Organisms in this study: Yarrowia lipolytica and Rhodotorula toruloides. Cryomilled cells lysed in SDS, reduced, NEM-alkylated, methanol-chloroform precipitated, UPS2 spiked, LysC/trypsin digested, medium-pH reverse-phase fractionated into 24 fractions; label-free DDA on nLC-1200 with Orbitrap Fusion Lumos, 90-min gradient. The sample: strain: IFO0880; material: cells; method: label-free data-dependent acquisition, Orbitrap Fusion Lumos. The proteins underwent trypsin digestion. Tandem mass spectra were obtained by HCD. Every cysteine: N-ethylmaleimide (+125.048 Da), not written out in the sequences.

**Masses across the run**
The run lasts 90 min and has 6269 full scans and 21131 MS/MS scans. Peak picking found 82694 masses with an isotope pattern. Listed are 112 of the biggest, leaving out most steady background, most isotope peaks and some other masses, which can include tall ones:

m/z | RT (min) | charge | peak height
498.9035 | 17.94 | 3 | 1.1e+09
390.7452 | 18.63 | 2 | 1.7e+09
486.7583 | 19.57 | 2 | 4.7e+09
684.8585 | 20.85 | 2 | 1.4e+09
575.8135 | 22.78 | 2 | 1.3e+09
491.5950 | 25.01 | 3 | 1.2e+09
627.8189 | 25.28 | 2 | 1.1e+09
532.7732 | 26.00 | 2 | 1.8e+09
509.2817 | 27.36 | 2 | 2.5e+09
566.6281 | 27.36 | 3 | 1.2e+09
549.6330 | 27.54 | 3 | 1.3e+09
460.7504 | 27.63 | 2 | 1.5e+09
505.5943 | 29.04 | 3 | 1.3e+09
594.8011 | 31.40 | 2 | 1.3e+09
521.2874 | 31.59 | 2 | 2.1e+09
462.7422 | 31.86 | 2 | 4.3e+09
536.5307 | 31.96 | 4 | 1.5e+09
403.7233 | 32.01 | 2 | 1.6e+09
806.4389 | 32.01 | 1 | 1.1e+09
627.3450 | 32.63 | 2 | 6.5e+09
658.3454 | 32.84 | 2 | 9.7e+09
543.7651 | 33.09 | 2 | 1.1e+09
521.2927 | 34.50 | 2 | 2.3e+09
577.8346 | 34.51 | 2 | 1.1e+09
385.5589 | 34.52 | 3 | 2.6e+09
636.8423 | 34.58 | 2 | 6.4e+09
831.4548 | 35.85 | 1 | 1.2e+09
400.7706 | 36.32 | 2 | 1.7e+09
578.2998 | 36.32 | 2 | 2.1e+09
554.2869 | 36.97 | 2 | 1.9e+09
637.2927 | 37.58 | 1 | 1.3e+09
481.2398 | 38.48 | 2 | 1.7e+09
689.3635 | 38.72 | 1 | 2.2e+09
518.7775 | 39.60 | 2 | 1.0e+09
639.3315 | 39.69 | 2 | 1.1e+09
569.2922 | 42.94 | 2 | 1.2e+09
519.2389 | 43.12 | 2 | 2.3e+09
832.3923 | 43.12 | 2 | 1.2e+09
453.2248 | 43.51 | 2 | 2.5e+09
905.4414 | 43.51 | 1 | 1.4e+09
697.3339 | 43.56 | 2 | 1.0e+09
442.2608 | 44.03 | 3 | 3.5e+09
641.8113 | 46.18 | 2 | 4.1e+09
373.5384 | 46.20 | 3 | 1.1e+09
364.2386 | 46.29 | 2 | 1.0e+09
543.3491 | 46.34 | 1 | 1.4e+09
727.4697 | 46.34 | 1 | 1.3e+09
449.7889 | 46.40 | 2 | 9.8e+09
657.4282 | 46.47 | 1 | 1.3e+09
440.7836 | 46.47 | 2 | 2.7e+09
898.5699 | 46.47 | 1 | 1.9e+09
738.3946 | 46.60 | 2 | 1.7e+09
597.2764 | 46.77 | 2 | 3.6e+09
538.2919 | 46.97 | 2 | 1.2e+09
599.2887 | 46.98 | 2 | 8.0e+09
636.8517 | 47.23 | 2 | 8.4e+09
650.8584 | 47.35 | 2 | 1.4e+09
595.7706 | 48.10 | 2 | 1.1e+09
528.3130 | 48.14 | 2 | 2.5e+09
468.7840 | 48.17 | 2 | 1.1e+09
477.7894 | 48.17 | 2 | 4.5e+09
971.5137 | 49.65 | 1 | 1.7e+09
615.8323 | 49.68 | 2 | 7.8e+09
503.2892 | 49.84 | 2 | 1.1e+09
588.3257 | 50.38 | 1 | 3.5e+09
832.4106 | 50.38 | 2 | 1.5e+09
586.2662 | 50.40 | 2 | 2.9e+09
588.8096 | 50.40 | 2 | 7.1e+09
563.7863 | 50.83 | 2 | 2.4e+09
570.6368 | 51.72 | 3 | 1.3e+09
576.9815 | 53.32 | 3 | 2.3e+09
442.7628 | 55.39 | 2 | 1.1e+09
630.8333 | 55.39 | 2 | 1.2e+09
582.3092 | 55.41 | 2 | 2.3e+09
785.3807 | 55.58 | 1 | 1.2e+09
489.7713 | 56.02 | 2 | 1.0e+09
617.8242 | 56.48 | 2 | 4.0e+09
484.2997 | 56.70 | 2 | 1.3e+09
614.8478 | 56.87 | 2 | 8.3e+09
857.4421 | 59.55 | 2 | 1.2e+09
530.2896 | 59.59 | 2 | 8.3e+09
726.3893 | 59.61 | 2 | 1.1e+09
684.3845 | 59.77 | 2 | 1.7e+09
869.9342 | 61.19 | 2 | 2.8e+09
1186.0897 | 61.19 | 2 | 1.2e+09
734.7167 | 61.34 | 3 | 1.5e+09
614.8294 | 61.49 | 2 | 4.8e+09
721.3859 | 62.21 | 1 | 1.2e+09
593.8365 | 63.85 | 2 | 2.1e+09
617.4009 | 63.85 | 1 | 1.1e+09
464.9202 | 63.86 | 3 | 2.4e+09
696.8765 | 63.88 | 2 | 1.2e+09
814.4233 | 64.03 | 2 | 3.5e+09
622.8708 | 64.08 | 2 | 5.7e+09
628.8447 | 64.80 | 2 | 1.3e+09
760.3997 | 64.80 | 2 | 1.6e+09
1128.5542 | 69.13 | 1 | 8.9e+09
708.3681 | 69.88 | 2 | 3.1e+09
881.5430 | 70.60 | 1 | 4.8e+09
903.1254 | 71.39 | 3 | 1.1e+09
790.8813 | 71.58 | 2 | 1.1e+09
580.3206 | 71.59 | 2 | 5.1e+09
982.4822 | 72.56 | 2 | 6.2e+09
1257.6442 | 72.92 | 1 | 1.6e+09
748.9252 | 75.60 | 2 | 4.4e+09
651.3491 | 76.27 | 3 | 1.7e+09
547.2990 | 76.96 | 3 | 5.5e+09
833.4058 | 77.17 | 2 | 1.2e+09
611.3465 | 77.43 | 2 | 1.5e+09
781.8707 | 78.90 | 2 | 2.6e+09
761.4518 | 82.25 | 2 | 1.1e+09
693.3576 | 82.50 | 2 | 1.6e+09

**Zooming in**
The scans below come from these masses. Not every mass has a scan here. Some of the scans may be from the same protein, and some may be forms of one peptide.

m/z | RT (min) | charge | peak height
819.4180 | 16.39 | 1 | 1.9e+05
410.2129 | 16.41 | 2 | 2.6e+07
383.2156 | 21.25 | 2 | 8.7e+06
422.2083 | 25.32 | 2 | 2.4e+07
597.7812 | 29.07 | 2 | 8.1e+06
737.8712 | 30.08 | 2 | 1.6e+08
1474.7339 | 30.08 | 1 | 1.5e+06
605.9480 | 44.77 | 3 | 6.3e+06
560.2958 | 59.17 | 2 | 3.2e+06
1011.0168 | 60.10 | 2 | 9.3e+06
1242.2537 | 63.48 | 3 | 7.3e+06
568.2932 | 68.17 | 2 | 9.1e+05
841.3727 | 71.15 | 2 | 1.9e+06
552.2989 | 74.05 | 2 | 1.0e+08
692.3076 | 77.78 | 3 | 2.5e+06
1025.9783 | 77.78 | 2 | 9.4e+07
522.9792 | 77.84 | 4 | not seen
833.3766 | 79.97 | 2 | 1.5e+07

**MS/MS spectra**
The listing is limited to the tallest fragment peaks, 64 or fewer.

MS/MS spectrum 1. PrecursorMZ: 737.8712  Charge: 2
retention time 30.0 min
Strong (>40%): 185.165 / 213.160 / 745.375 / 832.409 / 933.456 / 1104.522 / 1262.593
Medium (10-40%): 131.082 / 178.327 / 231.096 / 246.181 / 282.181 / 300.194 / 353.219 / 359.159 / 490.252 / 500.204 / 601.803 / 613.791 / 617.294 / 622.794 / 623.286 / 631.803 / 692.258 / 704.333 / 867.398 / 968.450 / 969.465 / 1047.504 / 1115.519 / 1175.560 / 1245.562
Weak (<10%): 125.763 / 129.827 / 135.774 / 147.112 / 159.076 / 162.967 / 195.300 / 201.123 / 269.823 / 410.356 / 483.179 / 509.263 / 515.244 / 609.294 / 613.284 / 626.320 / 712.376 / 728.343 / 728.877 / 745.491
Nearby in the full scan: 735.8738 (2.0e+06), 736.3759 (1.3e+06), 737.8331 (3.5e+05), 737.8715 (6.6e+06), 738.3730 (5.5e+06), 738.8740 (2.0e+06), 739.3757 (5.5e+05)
Top candidate: LVSAGNTSPSAEDVK
Est. probability: 99%
Other possibilities: none
Source protein: 60s Acidic ribosomal protein-domain containing protein (FGENESH: predicted gene_9.127, A0A0K3CKG0)
Peaks accounted for: 1262.59 [y13], 745.38 [y7], 185.17 [a2], 1104.52 [y11], 832.41 [y8], 933.46 [y9], 213.16 [b2], 1175.56 [y12], 1047.50 [y10], 300.19 [b3], 1245.56 [y13-NH3], 246.18 [y2], 622.79 [y13-H2O²⁺], 282.18 [b3-H2O], 490.25 [y4], 623.29 [y13-NH3²⁺], 500.20 [internal PSAED], 631.80 [y13²⁺], 131.08 [internal SA-CO], 353.22 [b4-H2O], 515.24 [y10-H2O²⁺], 159.08 [internal SA], 728.88 [parent-H2O²⁺], 626.32 [b7-NH3], 728.34 [y7-NH3], 147.11 [y1]

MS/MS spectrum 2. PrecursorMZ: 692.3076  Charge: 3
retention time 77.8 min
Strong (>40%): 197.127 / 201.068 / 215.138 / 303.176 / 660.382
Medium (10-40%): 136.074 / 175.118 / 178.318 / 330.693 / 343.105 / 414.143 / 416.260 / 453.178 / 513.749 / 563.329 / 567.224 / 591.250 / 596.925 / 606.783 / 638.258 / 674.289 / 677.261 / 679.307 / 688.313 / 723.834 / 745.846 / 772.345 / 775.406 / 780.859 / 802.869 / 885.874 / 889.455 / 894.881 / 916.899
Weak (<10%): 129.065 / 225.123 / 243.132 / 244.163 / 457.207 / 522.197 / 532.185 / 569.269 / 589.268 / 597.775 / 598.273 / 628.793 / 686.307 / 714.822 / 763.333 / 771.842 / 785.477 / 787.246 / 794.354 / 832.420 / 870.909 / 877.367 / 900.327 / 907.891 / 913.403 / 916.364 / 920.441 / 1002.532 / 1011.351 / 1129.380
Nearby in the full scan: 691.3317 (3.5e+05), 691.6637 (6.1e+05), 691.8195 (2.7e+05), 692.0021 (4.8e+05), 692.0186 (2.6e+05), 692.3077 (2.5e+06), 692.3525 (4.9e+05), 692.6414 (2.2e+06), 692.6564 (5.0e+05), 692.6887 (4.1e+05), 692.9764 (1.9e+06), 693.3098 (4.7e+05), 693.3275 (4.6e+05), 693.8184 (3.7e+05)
Top candidate: EICNAYTELNDPFIQR with an aluminium ion in place of three protons (+23.958 Da); the site is not settled
Est. probability: 90%
Other possibilities: none
Source protein: Lysine--tRNA ligase (FGENESH: predicted gene_2.35, A0A0K3C937)
Peaks accounted for: 660.38 [y5], 215.14 [a2], 303.18 [y2], 330.69 [y5²⁺], 175.12 [y1], 638.26 [b5-H2O], 916.90 [y14²⁺], 416.26 [y3], 343.11 [internal CN], 513.75 [y8²⁺], 563.33 [y4], 136.07 [Y immonium], 745.85 [y12²⁺], 453.18 [b3-H2O], 802.87 [y13²⁺], 414.14 [internal CNA], 567.22 [b4-H2O], 457.21 [y7²⁺], 243.13 [b2], 628.79 [y10²⁺], 225.12 [b2-H2O], 907.89 [y14-H2O²⁺], 794.35 [y13-NH3²⁺], 913.40 [y7], 686.31 [parent-H2O³⁺], 569.27 [y9-H2O²⁺]

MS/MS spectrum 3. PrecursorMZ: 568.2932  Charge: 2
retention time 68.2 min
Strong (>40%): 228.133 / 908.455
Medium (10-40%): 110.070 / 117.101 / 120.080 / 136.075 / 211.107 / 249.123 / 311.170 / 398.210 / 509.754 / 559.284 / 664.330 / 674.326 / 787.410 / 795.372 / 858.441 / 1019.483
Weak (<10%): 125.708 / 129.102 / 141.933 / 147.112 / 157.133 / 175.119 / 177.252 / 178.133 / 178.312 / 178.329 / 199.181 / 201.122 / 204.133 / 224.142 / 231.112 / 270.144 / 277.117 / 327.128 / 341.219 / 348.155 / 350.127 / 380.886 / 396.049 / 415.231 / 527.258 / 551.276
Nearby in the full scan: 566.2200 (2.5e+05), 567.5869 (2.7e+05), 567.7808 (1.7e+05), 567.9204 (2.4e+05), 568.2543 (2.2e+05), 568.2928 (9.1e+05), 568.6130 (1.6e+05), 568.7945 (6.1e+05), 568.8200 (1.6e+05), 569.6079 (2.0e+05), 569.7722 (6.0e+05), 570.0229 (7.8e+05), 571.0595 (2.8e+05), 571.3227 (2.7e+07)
Top candidate: VQLMEW(diox)LGK
Est. probability: 85%
Other possibilities: something unlisted 15%
Source protein: Alpha beta-hydrolase (FGENESH: predicted gene_15.183, A0A0K3CUT2)
Peaks accounted for: 908.46 [y7], 228.13 [b2], 795.37 [y6], 211.11 [b2-NH3], 664.33 [y5], 1019.48 [y8-NH3], 559.28 [parent-H2O²⁺], 509.75 [y8-H2O²⁺], 129.10 [y1-H2O], 204.13 [y2], 147.11 [y1], 341.22 [b3]

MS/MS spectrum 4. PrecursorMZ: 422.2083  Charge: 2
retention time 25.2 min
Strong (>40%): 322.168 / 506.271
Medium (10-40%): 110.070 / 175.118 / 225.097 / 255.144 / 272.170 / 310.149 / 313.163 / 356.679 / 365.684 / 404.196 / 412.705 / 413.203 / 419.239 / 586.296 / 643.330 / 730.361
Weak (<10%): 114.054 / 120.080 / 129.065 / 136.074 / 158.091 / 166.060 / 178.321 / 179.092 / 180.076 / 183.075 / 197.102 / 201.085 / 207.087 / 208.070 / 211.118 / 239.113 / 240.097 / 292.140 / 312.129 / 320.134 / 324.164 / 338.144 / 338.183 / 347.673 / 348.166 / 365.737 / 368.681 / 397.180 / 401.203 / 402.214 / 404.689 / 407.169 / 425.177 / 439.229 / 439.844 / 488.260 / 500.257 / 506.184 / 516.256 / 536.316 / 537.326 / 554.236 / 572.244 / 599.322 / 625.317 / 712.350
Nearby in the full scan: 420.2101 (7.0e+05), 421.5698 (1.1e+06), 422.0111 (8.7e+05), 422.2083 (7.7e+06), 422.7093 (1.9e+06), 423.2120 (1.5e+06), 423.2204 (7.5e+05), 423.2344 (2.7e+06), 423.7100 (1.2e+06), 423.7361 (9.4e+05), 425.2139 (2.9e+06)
Top candidate: (ac)-ASHSFPR
Est. probability: 99%
Other possibilities: none
Source protein: BY PROTMAP: gi|472581809|gb|EMS19524.1| enoyl-CoA hydratase/isomerase family protein [Rhodosporidium toruloides NP11] gi|647402545|emb|CDR48778.1| RHTO0S20e01200g1_1 [Rhodosporidium toruloides] (FGENESH: predicted gene_15.48, A0A0K3CUH6)
Peaks accounted for: 506.27 [y4], 322.17 [y5²⁺], 110.07 [H immonium], 365.68 [y6²⁺], 413.20 [parent-H2O²⁺], 419.24 [y3], 643.33 [y5], 356.68 [y6-H2O²⁺], 313.16 [y5-H2O²⁺], 175.12 [y1], 272.17 [y2], 730.36 [y6], 310.15 [a3], 255.14 [y2-NH3], 338.14 [b3], 425.18 [b4], 320.13 [b3-H2O], 120.08 [F immonium], 554.24 [b5-H2O], 158.09 [y1-NH3], 407.17 [b4-H2O], 183.08 [b2-H2O], 488.26 [y4-H2O], 572.24 [b5], 397.18 [a4], 114.05 [b1], 201.09 [b2], 712.35 [y6-H2O], 402.21 [y3-NH3], 625.32 [y5-H2O], 312.13 [internal SHS]
Likely co-fragmented peptide: SHVVIQVSTHR/3 at m/z 421.57, with 225.10 [b2], 324.16 [b3], 500.26 [y4], 536.32 [b5], 599.32 [y5]

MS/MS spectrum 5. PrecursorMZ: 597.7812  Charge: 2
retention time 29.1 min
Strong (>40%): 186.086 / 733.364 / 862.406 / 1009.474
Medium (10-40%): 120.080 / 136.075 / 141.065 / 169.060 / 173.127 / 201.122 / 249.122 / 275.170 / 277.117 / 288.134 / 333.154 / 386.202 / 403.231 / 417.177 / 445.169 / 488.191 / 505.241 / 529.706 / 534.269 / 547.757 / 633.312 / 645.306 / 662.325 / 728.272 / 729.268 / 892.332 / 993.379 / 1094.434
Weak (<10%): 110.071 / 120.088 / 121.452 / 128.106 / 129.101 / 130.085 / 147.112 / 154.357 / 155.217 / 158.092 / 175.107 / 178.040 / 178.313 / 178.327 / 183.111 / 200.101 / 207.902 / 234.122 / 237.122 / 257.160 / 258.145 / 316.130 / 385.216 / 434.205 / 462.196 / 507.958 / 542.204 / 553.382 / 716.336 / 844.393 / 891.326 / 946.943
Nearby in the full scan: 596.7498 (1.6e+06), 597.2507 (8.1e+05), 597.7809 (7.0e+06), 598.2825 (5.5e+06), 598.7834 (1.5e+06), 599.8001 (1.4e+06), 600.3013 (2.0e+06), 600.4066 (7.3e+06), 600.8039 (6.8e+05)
Top candidate: ANFEAQMQQK
Est. probability: 99%
Other possibilities: none
Source protein: Lysine--tRNA ligase (FGENESH: predicted gene_2.35, A0A0K3C937)
Peaks accounted for: 733.36 [y6], 186.09 [b2], 1009.47 [y8], 862.41 [y7], 662.33 [y5], 169.06 [b2-NH3], 534.27 [y4], 333.15 [b3], 120.08 [F immonium], 277.12 [internal FE], 403.23 [y3], 445.17 [b4-NH3], 645.31 [y5-NH3], 249.12 [internal FE-CO], 505.24 [y8²⁺], 386.20 [y3-NH3], 275.17 [y2], 147.11 [y1], 129.10 [y1-H2O], 257.16 [y2-H2O], 258.15 [y2-NH3], 844.39 [y7-H2O], 716.34 [y6-NH3], 434.21 [a4], 462.20 [b4], 385.22 [y3-H2O], 316.13 [b3-NH3], 200.10 [internal AQ], 158.09 [a2], 130.09 [y1-NH3]

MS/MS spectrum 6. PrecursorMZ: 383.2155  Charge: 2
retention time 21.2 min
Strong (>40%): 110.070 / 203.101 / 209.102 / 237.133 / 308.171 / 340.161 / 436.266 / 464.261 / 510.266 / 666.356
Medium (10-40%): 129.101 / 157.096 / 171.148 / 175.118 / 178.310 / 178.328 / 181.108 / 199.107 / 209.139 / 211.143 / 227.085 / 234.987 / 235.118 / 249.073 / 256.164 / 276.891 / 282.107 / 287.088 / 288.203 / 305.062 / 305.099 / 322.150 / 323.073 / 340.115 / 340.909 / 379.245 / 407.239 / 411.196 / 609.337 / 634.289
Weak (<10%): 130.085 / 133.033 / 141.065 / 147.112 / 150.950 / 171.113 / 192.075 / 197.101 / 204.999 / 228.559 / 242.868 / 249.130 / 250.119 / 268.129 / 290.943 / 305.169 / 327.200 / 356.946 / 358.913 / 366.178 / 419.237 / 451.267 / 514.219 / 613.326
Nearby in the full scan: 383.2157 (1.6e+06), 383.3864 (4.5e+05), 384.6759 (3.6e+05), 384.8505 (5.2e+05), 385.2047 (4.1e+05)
Top candidate: VGVVAHPS
Est. probability: 99%
Other possibilities: none
Source protein: Alpha beta-hydrolase (FGENESH: predicted gene_15.183, A0A0K3CUT2)
Peaks accounted for: 666.36 [y7], 308.17 [internal VAH], 510.27 [y5], 110.07 [H immonium], 203.10 [y2], 340.16 [y3], 157.10 [b2], 129.10 [a2], 411.20 [y4], 256.16 [b3], 407.24 [internal VVAH], 609.34 [y6], 322.15 [y3-H2O], 327.20 [internal GVVA], 197.10 [y4-H2O²⁺], 305.17 [y6²⁺]

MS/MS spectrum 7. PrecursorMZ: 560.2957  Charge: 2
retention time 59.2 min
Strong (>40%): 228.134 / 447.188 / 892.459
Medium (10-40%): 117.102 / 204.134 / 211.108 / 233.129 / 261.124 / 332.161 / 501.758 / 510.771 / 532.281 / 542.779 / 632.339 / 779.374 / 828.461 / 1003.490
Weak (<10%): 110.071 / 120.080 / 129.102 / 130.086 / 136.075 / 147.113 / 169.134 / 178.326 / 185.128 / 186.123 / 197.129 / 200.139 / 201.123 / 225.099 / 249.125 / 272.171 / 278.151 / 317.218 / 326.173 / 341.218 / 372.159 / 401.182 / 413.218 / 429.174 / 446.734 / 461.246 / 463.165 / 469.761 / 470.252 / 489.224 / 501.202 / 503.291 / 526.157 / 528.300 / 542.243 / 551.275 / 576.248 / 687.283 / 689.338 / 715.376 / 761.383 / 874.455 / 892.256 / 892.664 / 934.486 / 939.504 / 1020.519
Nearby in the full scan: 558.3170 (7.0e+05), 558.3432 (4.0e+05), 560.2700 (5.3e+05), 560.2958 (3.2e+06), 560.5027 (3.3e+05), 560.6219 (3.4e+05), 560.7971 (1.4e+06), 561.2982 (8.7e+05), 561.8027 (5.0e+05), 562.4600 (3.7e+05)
Relative to scan 3, the neutral mass is about 15.99 Da lighter. The peaks in common include that scan's b2, b3, y1 and y2. Moved by the same mass: that scan's y6 to 779.37, y7 to 892.46.
Top candidate: VQLM(ox)EWLGK
Est. probability: 99%
Other possibilities: none
Source protein: Alpha beta-hydrolase (FGENESH: predicted gene_15.183, A0A0K3CUT2)
Peaks accounted for: 892.46 [y7], 228.13 [b2], 828.46 [y7-CH4SO], 779.37 [y6], 501.76 [y8-H2O²⁺], 204.13 [y2], 211.11 [b2-NH3], 632.34 [y5], 1003.49 [y8-NH3], 1020.52 [y8], 317.22 [y3], 341.22 [b3], 147.11 [y1], 129.10 [y1-H2O], 715.38 [y6-CH4SO], 446.73 [y7²⁺], 528.30 [parent-CH4SO²⁺], 186.12 [y2-H2O], 576.25 [internal LM(ox)EW], 130.09 [y1-NH3], 874.46 [y7-H2O], 200.14 [a2], 463.17 [internal M(ox)EW]

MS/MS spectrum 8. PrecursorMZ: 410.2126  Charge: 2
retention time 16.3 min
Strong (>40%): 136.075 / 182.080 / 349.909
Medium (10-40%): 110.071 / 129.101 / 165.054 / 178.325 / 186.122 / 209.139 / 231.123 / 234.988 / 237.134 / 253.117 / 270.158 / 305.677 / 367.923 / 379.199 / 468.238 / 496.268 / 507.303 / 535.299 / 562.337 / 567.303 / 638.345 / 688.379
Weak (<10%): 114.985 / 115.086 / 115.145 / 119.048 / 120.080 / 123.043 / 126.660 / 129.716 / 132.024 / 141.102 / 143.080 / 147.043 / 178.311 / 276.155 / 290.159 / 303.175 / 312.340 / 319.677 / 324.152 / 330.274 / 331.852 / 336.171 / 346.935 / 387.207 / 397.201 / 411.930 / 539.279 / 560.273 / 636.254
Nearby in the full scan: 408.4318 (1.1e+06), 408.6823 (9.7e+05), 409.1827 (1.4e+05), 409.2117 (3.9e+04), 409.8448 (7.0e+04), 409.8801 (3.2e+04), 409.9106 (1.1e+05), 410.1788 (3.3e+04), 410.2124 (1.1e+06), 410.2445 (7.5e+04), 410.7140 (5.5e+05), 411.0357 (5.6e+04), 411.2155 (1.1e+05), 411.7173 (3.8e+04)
Top candidate: MKHVAAY
Est. probability: 99%
Other possibilities: none
Source protein: 60s Acidic ribosomal protein-domain containing protein (FGENESH: predicted gene_9.127, A0A0K3CKG0)
Peaks accounted for: 182.08 [y1], 136.08 [Y immonium], 638.35 [b6], 253.12 [y2], 567.30 [b5], 237.13 [internal HV], 209.14 [internal HV-CO], 110.07 [H immonium], 688.38 [y6], 496.27 [b4], 379.20 [b3-H2O], 397.20 [b3], 319.68 [b6²⁺], 324.15 [y3], 143.08 [internal AA], 560.27 [y5], 115.09 [internal AA-CO]

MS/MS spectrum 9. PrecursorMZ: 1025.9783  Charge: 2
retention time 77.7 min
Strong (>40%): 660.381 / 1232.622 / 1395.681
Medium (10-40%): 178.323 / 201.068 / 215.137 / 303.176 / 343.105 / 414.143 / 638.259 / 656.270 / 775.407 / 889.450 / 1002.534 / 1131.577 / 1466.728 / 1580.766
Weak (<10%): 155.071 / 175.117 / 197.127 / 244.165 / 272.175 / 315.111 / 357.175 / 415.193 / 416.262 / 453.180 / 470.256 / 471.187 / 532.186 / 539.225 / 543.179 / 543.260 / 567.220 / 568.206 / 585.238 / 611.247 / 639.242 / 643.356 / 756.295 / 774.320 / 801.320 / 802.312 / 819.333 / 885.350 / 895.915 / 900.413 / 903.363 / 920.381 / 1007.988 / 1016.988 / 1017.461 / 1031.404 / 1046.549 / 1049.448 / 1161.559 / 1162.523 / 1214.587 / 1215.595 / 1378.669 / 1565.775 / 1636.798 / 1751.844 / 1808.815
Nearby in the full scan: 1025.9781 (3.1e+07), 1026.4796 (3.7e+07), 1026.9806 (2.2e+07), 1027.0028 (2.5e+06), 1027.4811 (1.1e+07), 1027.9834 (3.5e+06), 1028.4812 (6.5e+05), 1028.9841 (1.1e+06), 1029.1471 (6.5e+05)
Against scan 2, the neutral mass is about 23.96 Da lighter. The peaks in common include scan 2's y1, y2, y3 and y5. Moved by the same mass: scan 2's y7 to 889.45.
Top candidate: EICNAYTELNDPFIQR
Est. probability: 99%
Other possibilities: none
Source protein: Lysine--tRNA ligase (FGENESH: predicted gene_2.35, A0A0K3C937)
Peaks accounted for: 660.38 [y5], 1232.62 [y10], 1395.68 [y11], 1002.53 [y8], 889.45 [y7], 1131.58 [y9], 638.26 [b5-H2O], 303.18 [y2], 656.27 [b5], 1466.73 [y12], 775.41 [y6], 343.11 [internal CN], 414.14 [internal CNA], 215.14 [a2], 1580.77 [y13], 453.18 [b3-H2O], 175.12 [y1], 639.24 [b5-NH3], 416.26 [y3], 568.21 [b4-NH3], 567.22 [b4-H2O], 357.18 [internal ELN], 802.31 [b6-NH3], 1808.82 [y14], 1031.40 [b8-H2O], 471.19 [b3], 1378.67 [y11-NH3], 1215.60 [y10-NH3], 903.36 [b7-NH3], 920.38 [b7], 819.33 [b6], 801.32 [b6-H2O], 895.92 [y14-H2O²⁺], 585.24 [b4], 1017.46 [parent-NH3²⁺], 315.11 [internal CN-CO], 643.36 [y5-NH3]
Likely co-fragmented peptide: LWDAGIYADADLSDSTLPK/2 at m/z 1026.00, with 244.17 [y2], 415.19 [b3], 1161.56 [y11], 1565.78 [y15], 1636.80 [y16]

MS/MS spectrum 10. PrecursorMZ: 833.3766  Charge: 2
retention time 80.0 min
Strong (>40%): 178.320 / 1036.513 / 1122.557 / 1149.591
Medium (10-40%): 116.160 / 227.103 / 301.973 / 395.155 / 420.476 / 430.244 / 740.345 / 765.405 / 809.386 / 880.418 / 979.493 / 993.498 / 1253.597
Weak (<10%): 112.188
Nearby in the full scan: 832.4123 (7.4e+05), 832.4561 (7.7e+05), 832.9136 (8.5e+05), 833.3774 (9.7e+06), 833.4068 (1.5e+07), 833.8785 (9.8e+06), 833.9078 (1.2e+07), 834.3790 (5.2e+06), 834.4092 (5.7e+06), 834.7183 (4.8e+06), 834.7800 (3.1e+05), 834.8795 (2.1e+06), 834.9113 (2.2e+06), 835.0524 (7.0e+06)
Top candidate: EGPEMELDFSTPWK
Est. probability: 99%
Other possibilities: none
Source protein: Lysine--tRNA ligase (FGENESH: predicted gene_2.35, A0A0K3C937)
Peaks accounted for: 1122.56 [y9], 430.24 [y3], 993.50 [y8], 880.42 [y7], 1253.60 [y10], 395.16 [b4-H2O], 765.41 [y6], 740.35 [y12²⁺]

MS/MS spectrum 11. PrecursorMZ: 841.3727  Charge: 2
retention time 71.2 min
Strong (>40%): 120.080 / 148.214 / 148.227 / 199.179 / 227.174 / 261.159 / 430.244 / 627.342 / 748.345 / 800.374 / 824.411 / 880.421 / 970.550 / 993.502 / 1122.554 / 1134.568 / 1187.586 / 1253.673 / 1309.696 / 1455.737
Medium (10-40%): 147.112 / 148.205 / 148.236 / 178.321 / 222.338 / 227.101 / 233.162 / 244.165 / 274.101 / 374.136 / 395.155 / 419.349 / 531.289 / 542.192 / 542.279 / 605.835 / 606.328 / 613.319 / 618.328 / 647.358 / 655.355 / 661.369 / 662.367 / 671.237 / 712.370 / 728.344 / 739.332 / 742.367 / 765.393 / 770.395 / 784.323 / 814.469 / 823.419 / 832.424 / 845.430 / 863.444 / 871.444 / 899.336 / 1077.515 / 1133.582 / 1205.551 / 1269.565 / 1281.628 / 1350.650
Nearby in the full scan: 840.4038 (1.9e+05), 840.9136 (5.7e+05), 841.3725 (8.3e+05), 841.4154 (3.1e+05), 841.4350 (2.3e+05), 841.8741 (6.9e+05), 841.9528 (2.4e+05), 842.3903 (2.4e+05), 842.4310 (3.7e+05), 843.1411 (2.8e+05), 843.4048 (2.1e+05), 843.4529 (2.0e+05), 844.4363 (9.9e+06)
Against scan 10, the neutral mass is about 15.99 Da heavier. Recurring here: that scan's y3, y6, y7, y8 and y9. Shifted by that mass, divided by the ion's charge: scan 10's y10 to 1269.57, y12²⁺ to 748.35.
Top candidate: EGPEM(ox)ELDFSTPWK
Est. probability: 99%
Other possibilities: none
Source protein: Lysine--tRNA ligase (FGENESH: predicted gene_2.35, A0A0K3C937)
Peaks accounted for: 748.35 [y12²⁺], 430.24 [y3], 1122.55 [y9], 880.42 [y7], 993.50 [y8], 120.08 [F immonium], 765.39 [y6], 671.24 [b6-H2O], 542.19 [b5-H2O], 618.33 [y5], 395.16 [b4-H2O], 374.14 [internal PEM(ox)], 147.11 [y1], 531.29 [y4], 899.34 [b8-H2O], 1269.57 [y10], 739.33 [y12-H2O²⁺], 784.32 [b7-H2O]

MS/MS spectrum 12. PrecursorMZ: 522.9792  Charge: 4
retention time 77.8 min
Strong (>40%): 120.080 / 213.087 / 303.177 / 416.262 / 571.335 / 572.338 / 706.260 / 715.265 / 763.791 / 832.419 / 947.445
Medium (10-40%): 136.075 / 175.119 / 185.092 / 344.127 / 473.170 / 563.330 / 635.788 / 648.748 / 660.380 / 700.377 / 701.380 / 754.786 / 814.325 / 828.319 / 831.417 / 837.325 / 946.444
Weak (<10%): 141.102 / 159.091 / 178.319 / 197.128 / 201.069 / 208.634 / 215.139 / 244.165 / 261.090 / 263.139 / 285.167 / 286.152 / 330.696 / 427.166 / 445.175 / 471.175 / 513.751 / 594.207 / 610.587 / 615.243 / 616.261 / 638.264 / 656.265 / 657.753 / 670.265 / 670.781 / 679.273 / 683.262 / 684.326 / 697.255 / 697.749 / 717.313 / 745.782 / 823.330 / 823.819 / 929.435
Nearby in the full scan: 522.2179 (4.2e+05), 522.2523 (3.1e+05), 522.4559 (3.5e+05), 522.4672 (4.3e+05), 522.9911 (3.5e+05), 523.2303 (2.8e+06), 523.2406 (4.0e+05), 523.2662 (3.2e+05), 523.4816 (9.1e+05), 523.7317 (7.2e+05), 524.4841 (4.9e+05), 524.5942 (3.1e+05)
Top candidate: EICNAYTELNDPFIQR plus a calcium ion in place of two protons (+37.947 Da), site not determined
Est. probability: 40%
Other possibilities: something unlisted 60%
Source protein: Lysine--tRNA ligase (FGENESH: predicted gene_2.35, A0A0K3C937), if the peptide is right
Peaks accounted for: 416.26 [y3], 303.18 [y2], 120.08 [F immonium], 635.79 [y10²⁺], 175.12 [y1], 563.33 [y4], 136.08 [Y immonium], 660.38 [y5], 717.31 [y11²⁺], 286.15 [y2-NH3], 330.70 [y5²⁺], 208.63 [y3²⁺], 638.26 [b5-H2O], 215.14 [a2], 656.27 [b5], 285.17 [y2-H2O]

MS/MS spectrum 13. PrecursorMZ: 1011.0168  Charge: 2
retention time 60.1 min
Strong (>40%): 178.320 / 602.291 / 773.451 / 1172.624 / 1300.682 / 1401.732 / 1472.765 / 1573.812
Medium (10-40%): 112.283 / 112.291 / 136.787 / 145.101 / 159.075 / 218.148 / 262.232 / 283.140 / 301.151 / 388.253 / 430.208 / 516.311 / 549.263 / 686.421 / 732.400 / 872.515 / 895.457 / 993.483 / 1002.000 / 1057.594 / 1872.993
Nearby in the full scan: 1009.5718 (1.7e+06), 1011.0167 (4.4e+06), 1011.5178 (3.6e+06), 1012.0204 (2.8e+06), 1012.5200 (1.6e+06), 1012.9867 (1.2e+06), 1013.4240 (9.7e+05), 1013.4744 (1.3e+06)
Top candidate: AAGTFTATQDNAVSGLQGIAK
Est. probability: 99%
Other possibilities: none
Source protein: Cortical protein marker for cell polarity-domain containing protein (FGENESH: predicted gene_3.445, A0A0K3CB65)
Peaks accounted for: 1401.73 [y14], 773.45 [y8], 1172.62 [y12], 1472.77 [y15], 1573.81 [y16], 1300.68 [y13], 602.29 [b7-H2O], 1002.00 [parent-H2O²⁺], 1057.59 [y11], 872.52 [y9], 430.21 [b5-H2O], 516.31 [y5], 686.42 [y7], 388.25 [y4], 218.15 [y2], 549.26 [b6], 301.15 [b4], 283.14 [b4-H2O], 159.08 [internal GT]

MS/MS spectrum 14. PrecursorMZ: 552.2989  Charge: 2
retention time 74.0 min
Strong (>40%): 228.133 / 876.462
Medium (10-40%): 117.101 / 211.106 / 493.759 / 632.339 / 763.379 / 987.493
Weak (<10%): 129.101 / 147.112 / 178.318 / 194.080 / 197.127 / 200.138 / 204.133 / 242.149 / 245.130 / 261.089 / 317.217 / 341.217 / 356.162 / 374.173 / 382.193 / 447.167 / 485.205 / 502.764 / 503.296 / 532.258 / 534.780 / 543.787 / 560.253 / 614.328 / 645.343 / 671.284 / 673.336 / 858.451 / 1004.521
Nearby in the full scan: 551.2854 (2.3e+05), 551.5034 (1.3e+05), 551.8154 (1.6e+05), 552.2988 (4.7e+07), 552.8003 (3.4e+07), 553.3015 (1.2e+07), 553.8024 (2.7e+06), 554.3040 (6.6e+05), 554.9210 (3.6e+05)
Compared with scan 7, the neutral mass is about 15.99 Da lighter. The peaks in common include that scan's b2, b3, y1, y2, y3 and y5. Shifted by that mass: scan 7's y6 to 763.38, y7 to 876.46, y8 to 1004.52.
Top candidate: VQLMEWLGK
Est. probability: 99%
Other possibilities: none
Source protein: Alpha beta-hydrolase (FGENESH: predicted gene_15.183, A0A0K3CUT2)
Peaks accounted for: 876.46 [y7], 228.13 [b2], 763.38 [y6], 493.76 [y8-H2O²⁺], 211.11 [b2-NH3], 987.49 [y8-NH3], 632.34 [y5], 204.13 [y2], 503.30 [y4], 341.22 [b3], 1004.52 [y8], 317.22 [y3], 560.25 [internal LMEW], 502.76 [y8²⁺], 200.14 [a2], 543.79 [parent-NH3²⁺], 447.17 [internal MEW], 374.17 [internal LME], 356.16 [internal LME-H2O], 147.11 [y1], 261.09 [internal ME], 382.19 [y6²⁺], 614.33 [y5-H2O], 858.45 [y7-H2O], 242.15 [internal QL], 129.10 [y1-H2O], 245.13 [internal LM]

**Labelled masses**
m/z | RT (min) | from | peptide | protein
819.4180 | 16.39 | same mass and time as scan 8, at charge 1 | MKHVAAY | 60s Acidic ribosomal protein-domain containing protein (A0A0K3CKG0)
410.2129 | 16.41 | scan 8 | MKHVAAY | 60s Acidic ribosomal protein-domain containing protein (A0A0K3CKG0)
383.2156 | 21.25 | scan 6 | VGVVAHPS | Alpha beta-hydrolase (A0A0K3CUT2)
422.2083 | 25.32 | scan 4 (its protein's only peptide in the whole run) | (ac)-ASHSFPR | BY PROTMAP: gi|472581809|gb|EMS19524.1| enoyl-CoA hydratase/isomerase family protein [Rhodosporidium toruloides NP11] gi|647402545|emb|CDR48778.1| RHTO0S20e01200g1_1 [Rhodosporidium toruloides] (A0A0K3CUH6) (rests on one peptide)
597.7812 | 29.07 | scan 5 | ANFEAQMQQK | Lysine--tRNA ligase (A0A0K3C937)
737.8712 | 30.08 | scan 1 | LVSAGNTSPSAEDVK | 60s Acidic ribosomal protein-domain containing protein (A0A0K3CKG0)
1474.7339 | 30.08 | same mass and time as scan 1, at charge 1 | LVSAGNTSPSAEDVK | 60s Acidic ribosomal protein-domain containing protein (A0A0K3CKG0)
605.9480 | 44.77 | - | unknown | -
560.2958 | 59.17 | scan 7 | VQLM(ox)EWLGK | Alpha beta-hydrolase (A0A0K3CUT2)
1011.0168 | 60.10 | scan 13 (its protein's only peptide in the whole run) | AAGTFTATQDNAVSGLQGIAK | Cortical protein marker for cell polarity-domain containing protein (A0A0K3CB65) (rests on one peptide)
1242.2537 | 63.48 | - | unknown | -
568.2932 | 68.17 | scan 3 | VQLMEW(diox)LGK | Alpha beta-hydrolase (A0A0K3CUT2)
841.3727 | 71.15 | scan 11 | EGPEM(ox)ELDFSTPWK | Lysine--tRNA ligase (A0A0K3C937)
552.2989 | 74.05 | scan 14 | VQLMEWLGK | Alpha beta-hydrolase (A0A0K3CUT2)
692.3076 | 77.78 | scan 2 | EICNAYTELNDPFIQR, carrying an aluminium ion in place of three protons (+23.958 Da) at an undetermined site | Lysine--tRNA ligase (A0A0K3C937)
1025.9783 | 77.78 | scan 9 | EICNAYTELNDPFIQR | Lysine--tRNA ligase (A0A0K3C937)
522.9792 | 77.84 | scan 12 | EICNAYTELNDPFIQR with a calcium ion in place of two protons (+37.947 Da) (unlocalised) (only a guess) | Lysine--tRNA ligase (A0A0K3C937), if the peptide is right
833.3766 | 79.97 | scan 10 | EGPEMELDFSTPWK | Lysine--tRNA ligase (A0A0K3C937)

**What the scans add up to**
- Scans 1 and 8: 2 peptides of 60s Acidic ribosomal protein-domain containing protein (FGENESH: predicted gene_9.127, A0A0K3CKG0). These scans cover residues 1-7 and 10-24 of its 110 residues.
- Scans 2, 5, 9, 10 and 11: 3 peptides of Lysine--tRNA ligase (FGENESH: predicted gene_2.35, A0A0K3C937). These scans cover residues 433-446 and 548-573 of its 653 residues. Scan 12 may belong here too.
- Scans 3, 6, 7 and 14: 2 peptides of Alpha beta-hydrolase (FGENESH: predicted gene_15.183, A0A0K3CUT2). These scans cover residues 93-101 and 149-156 of its 246 residues.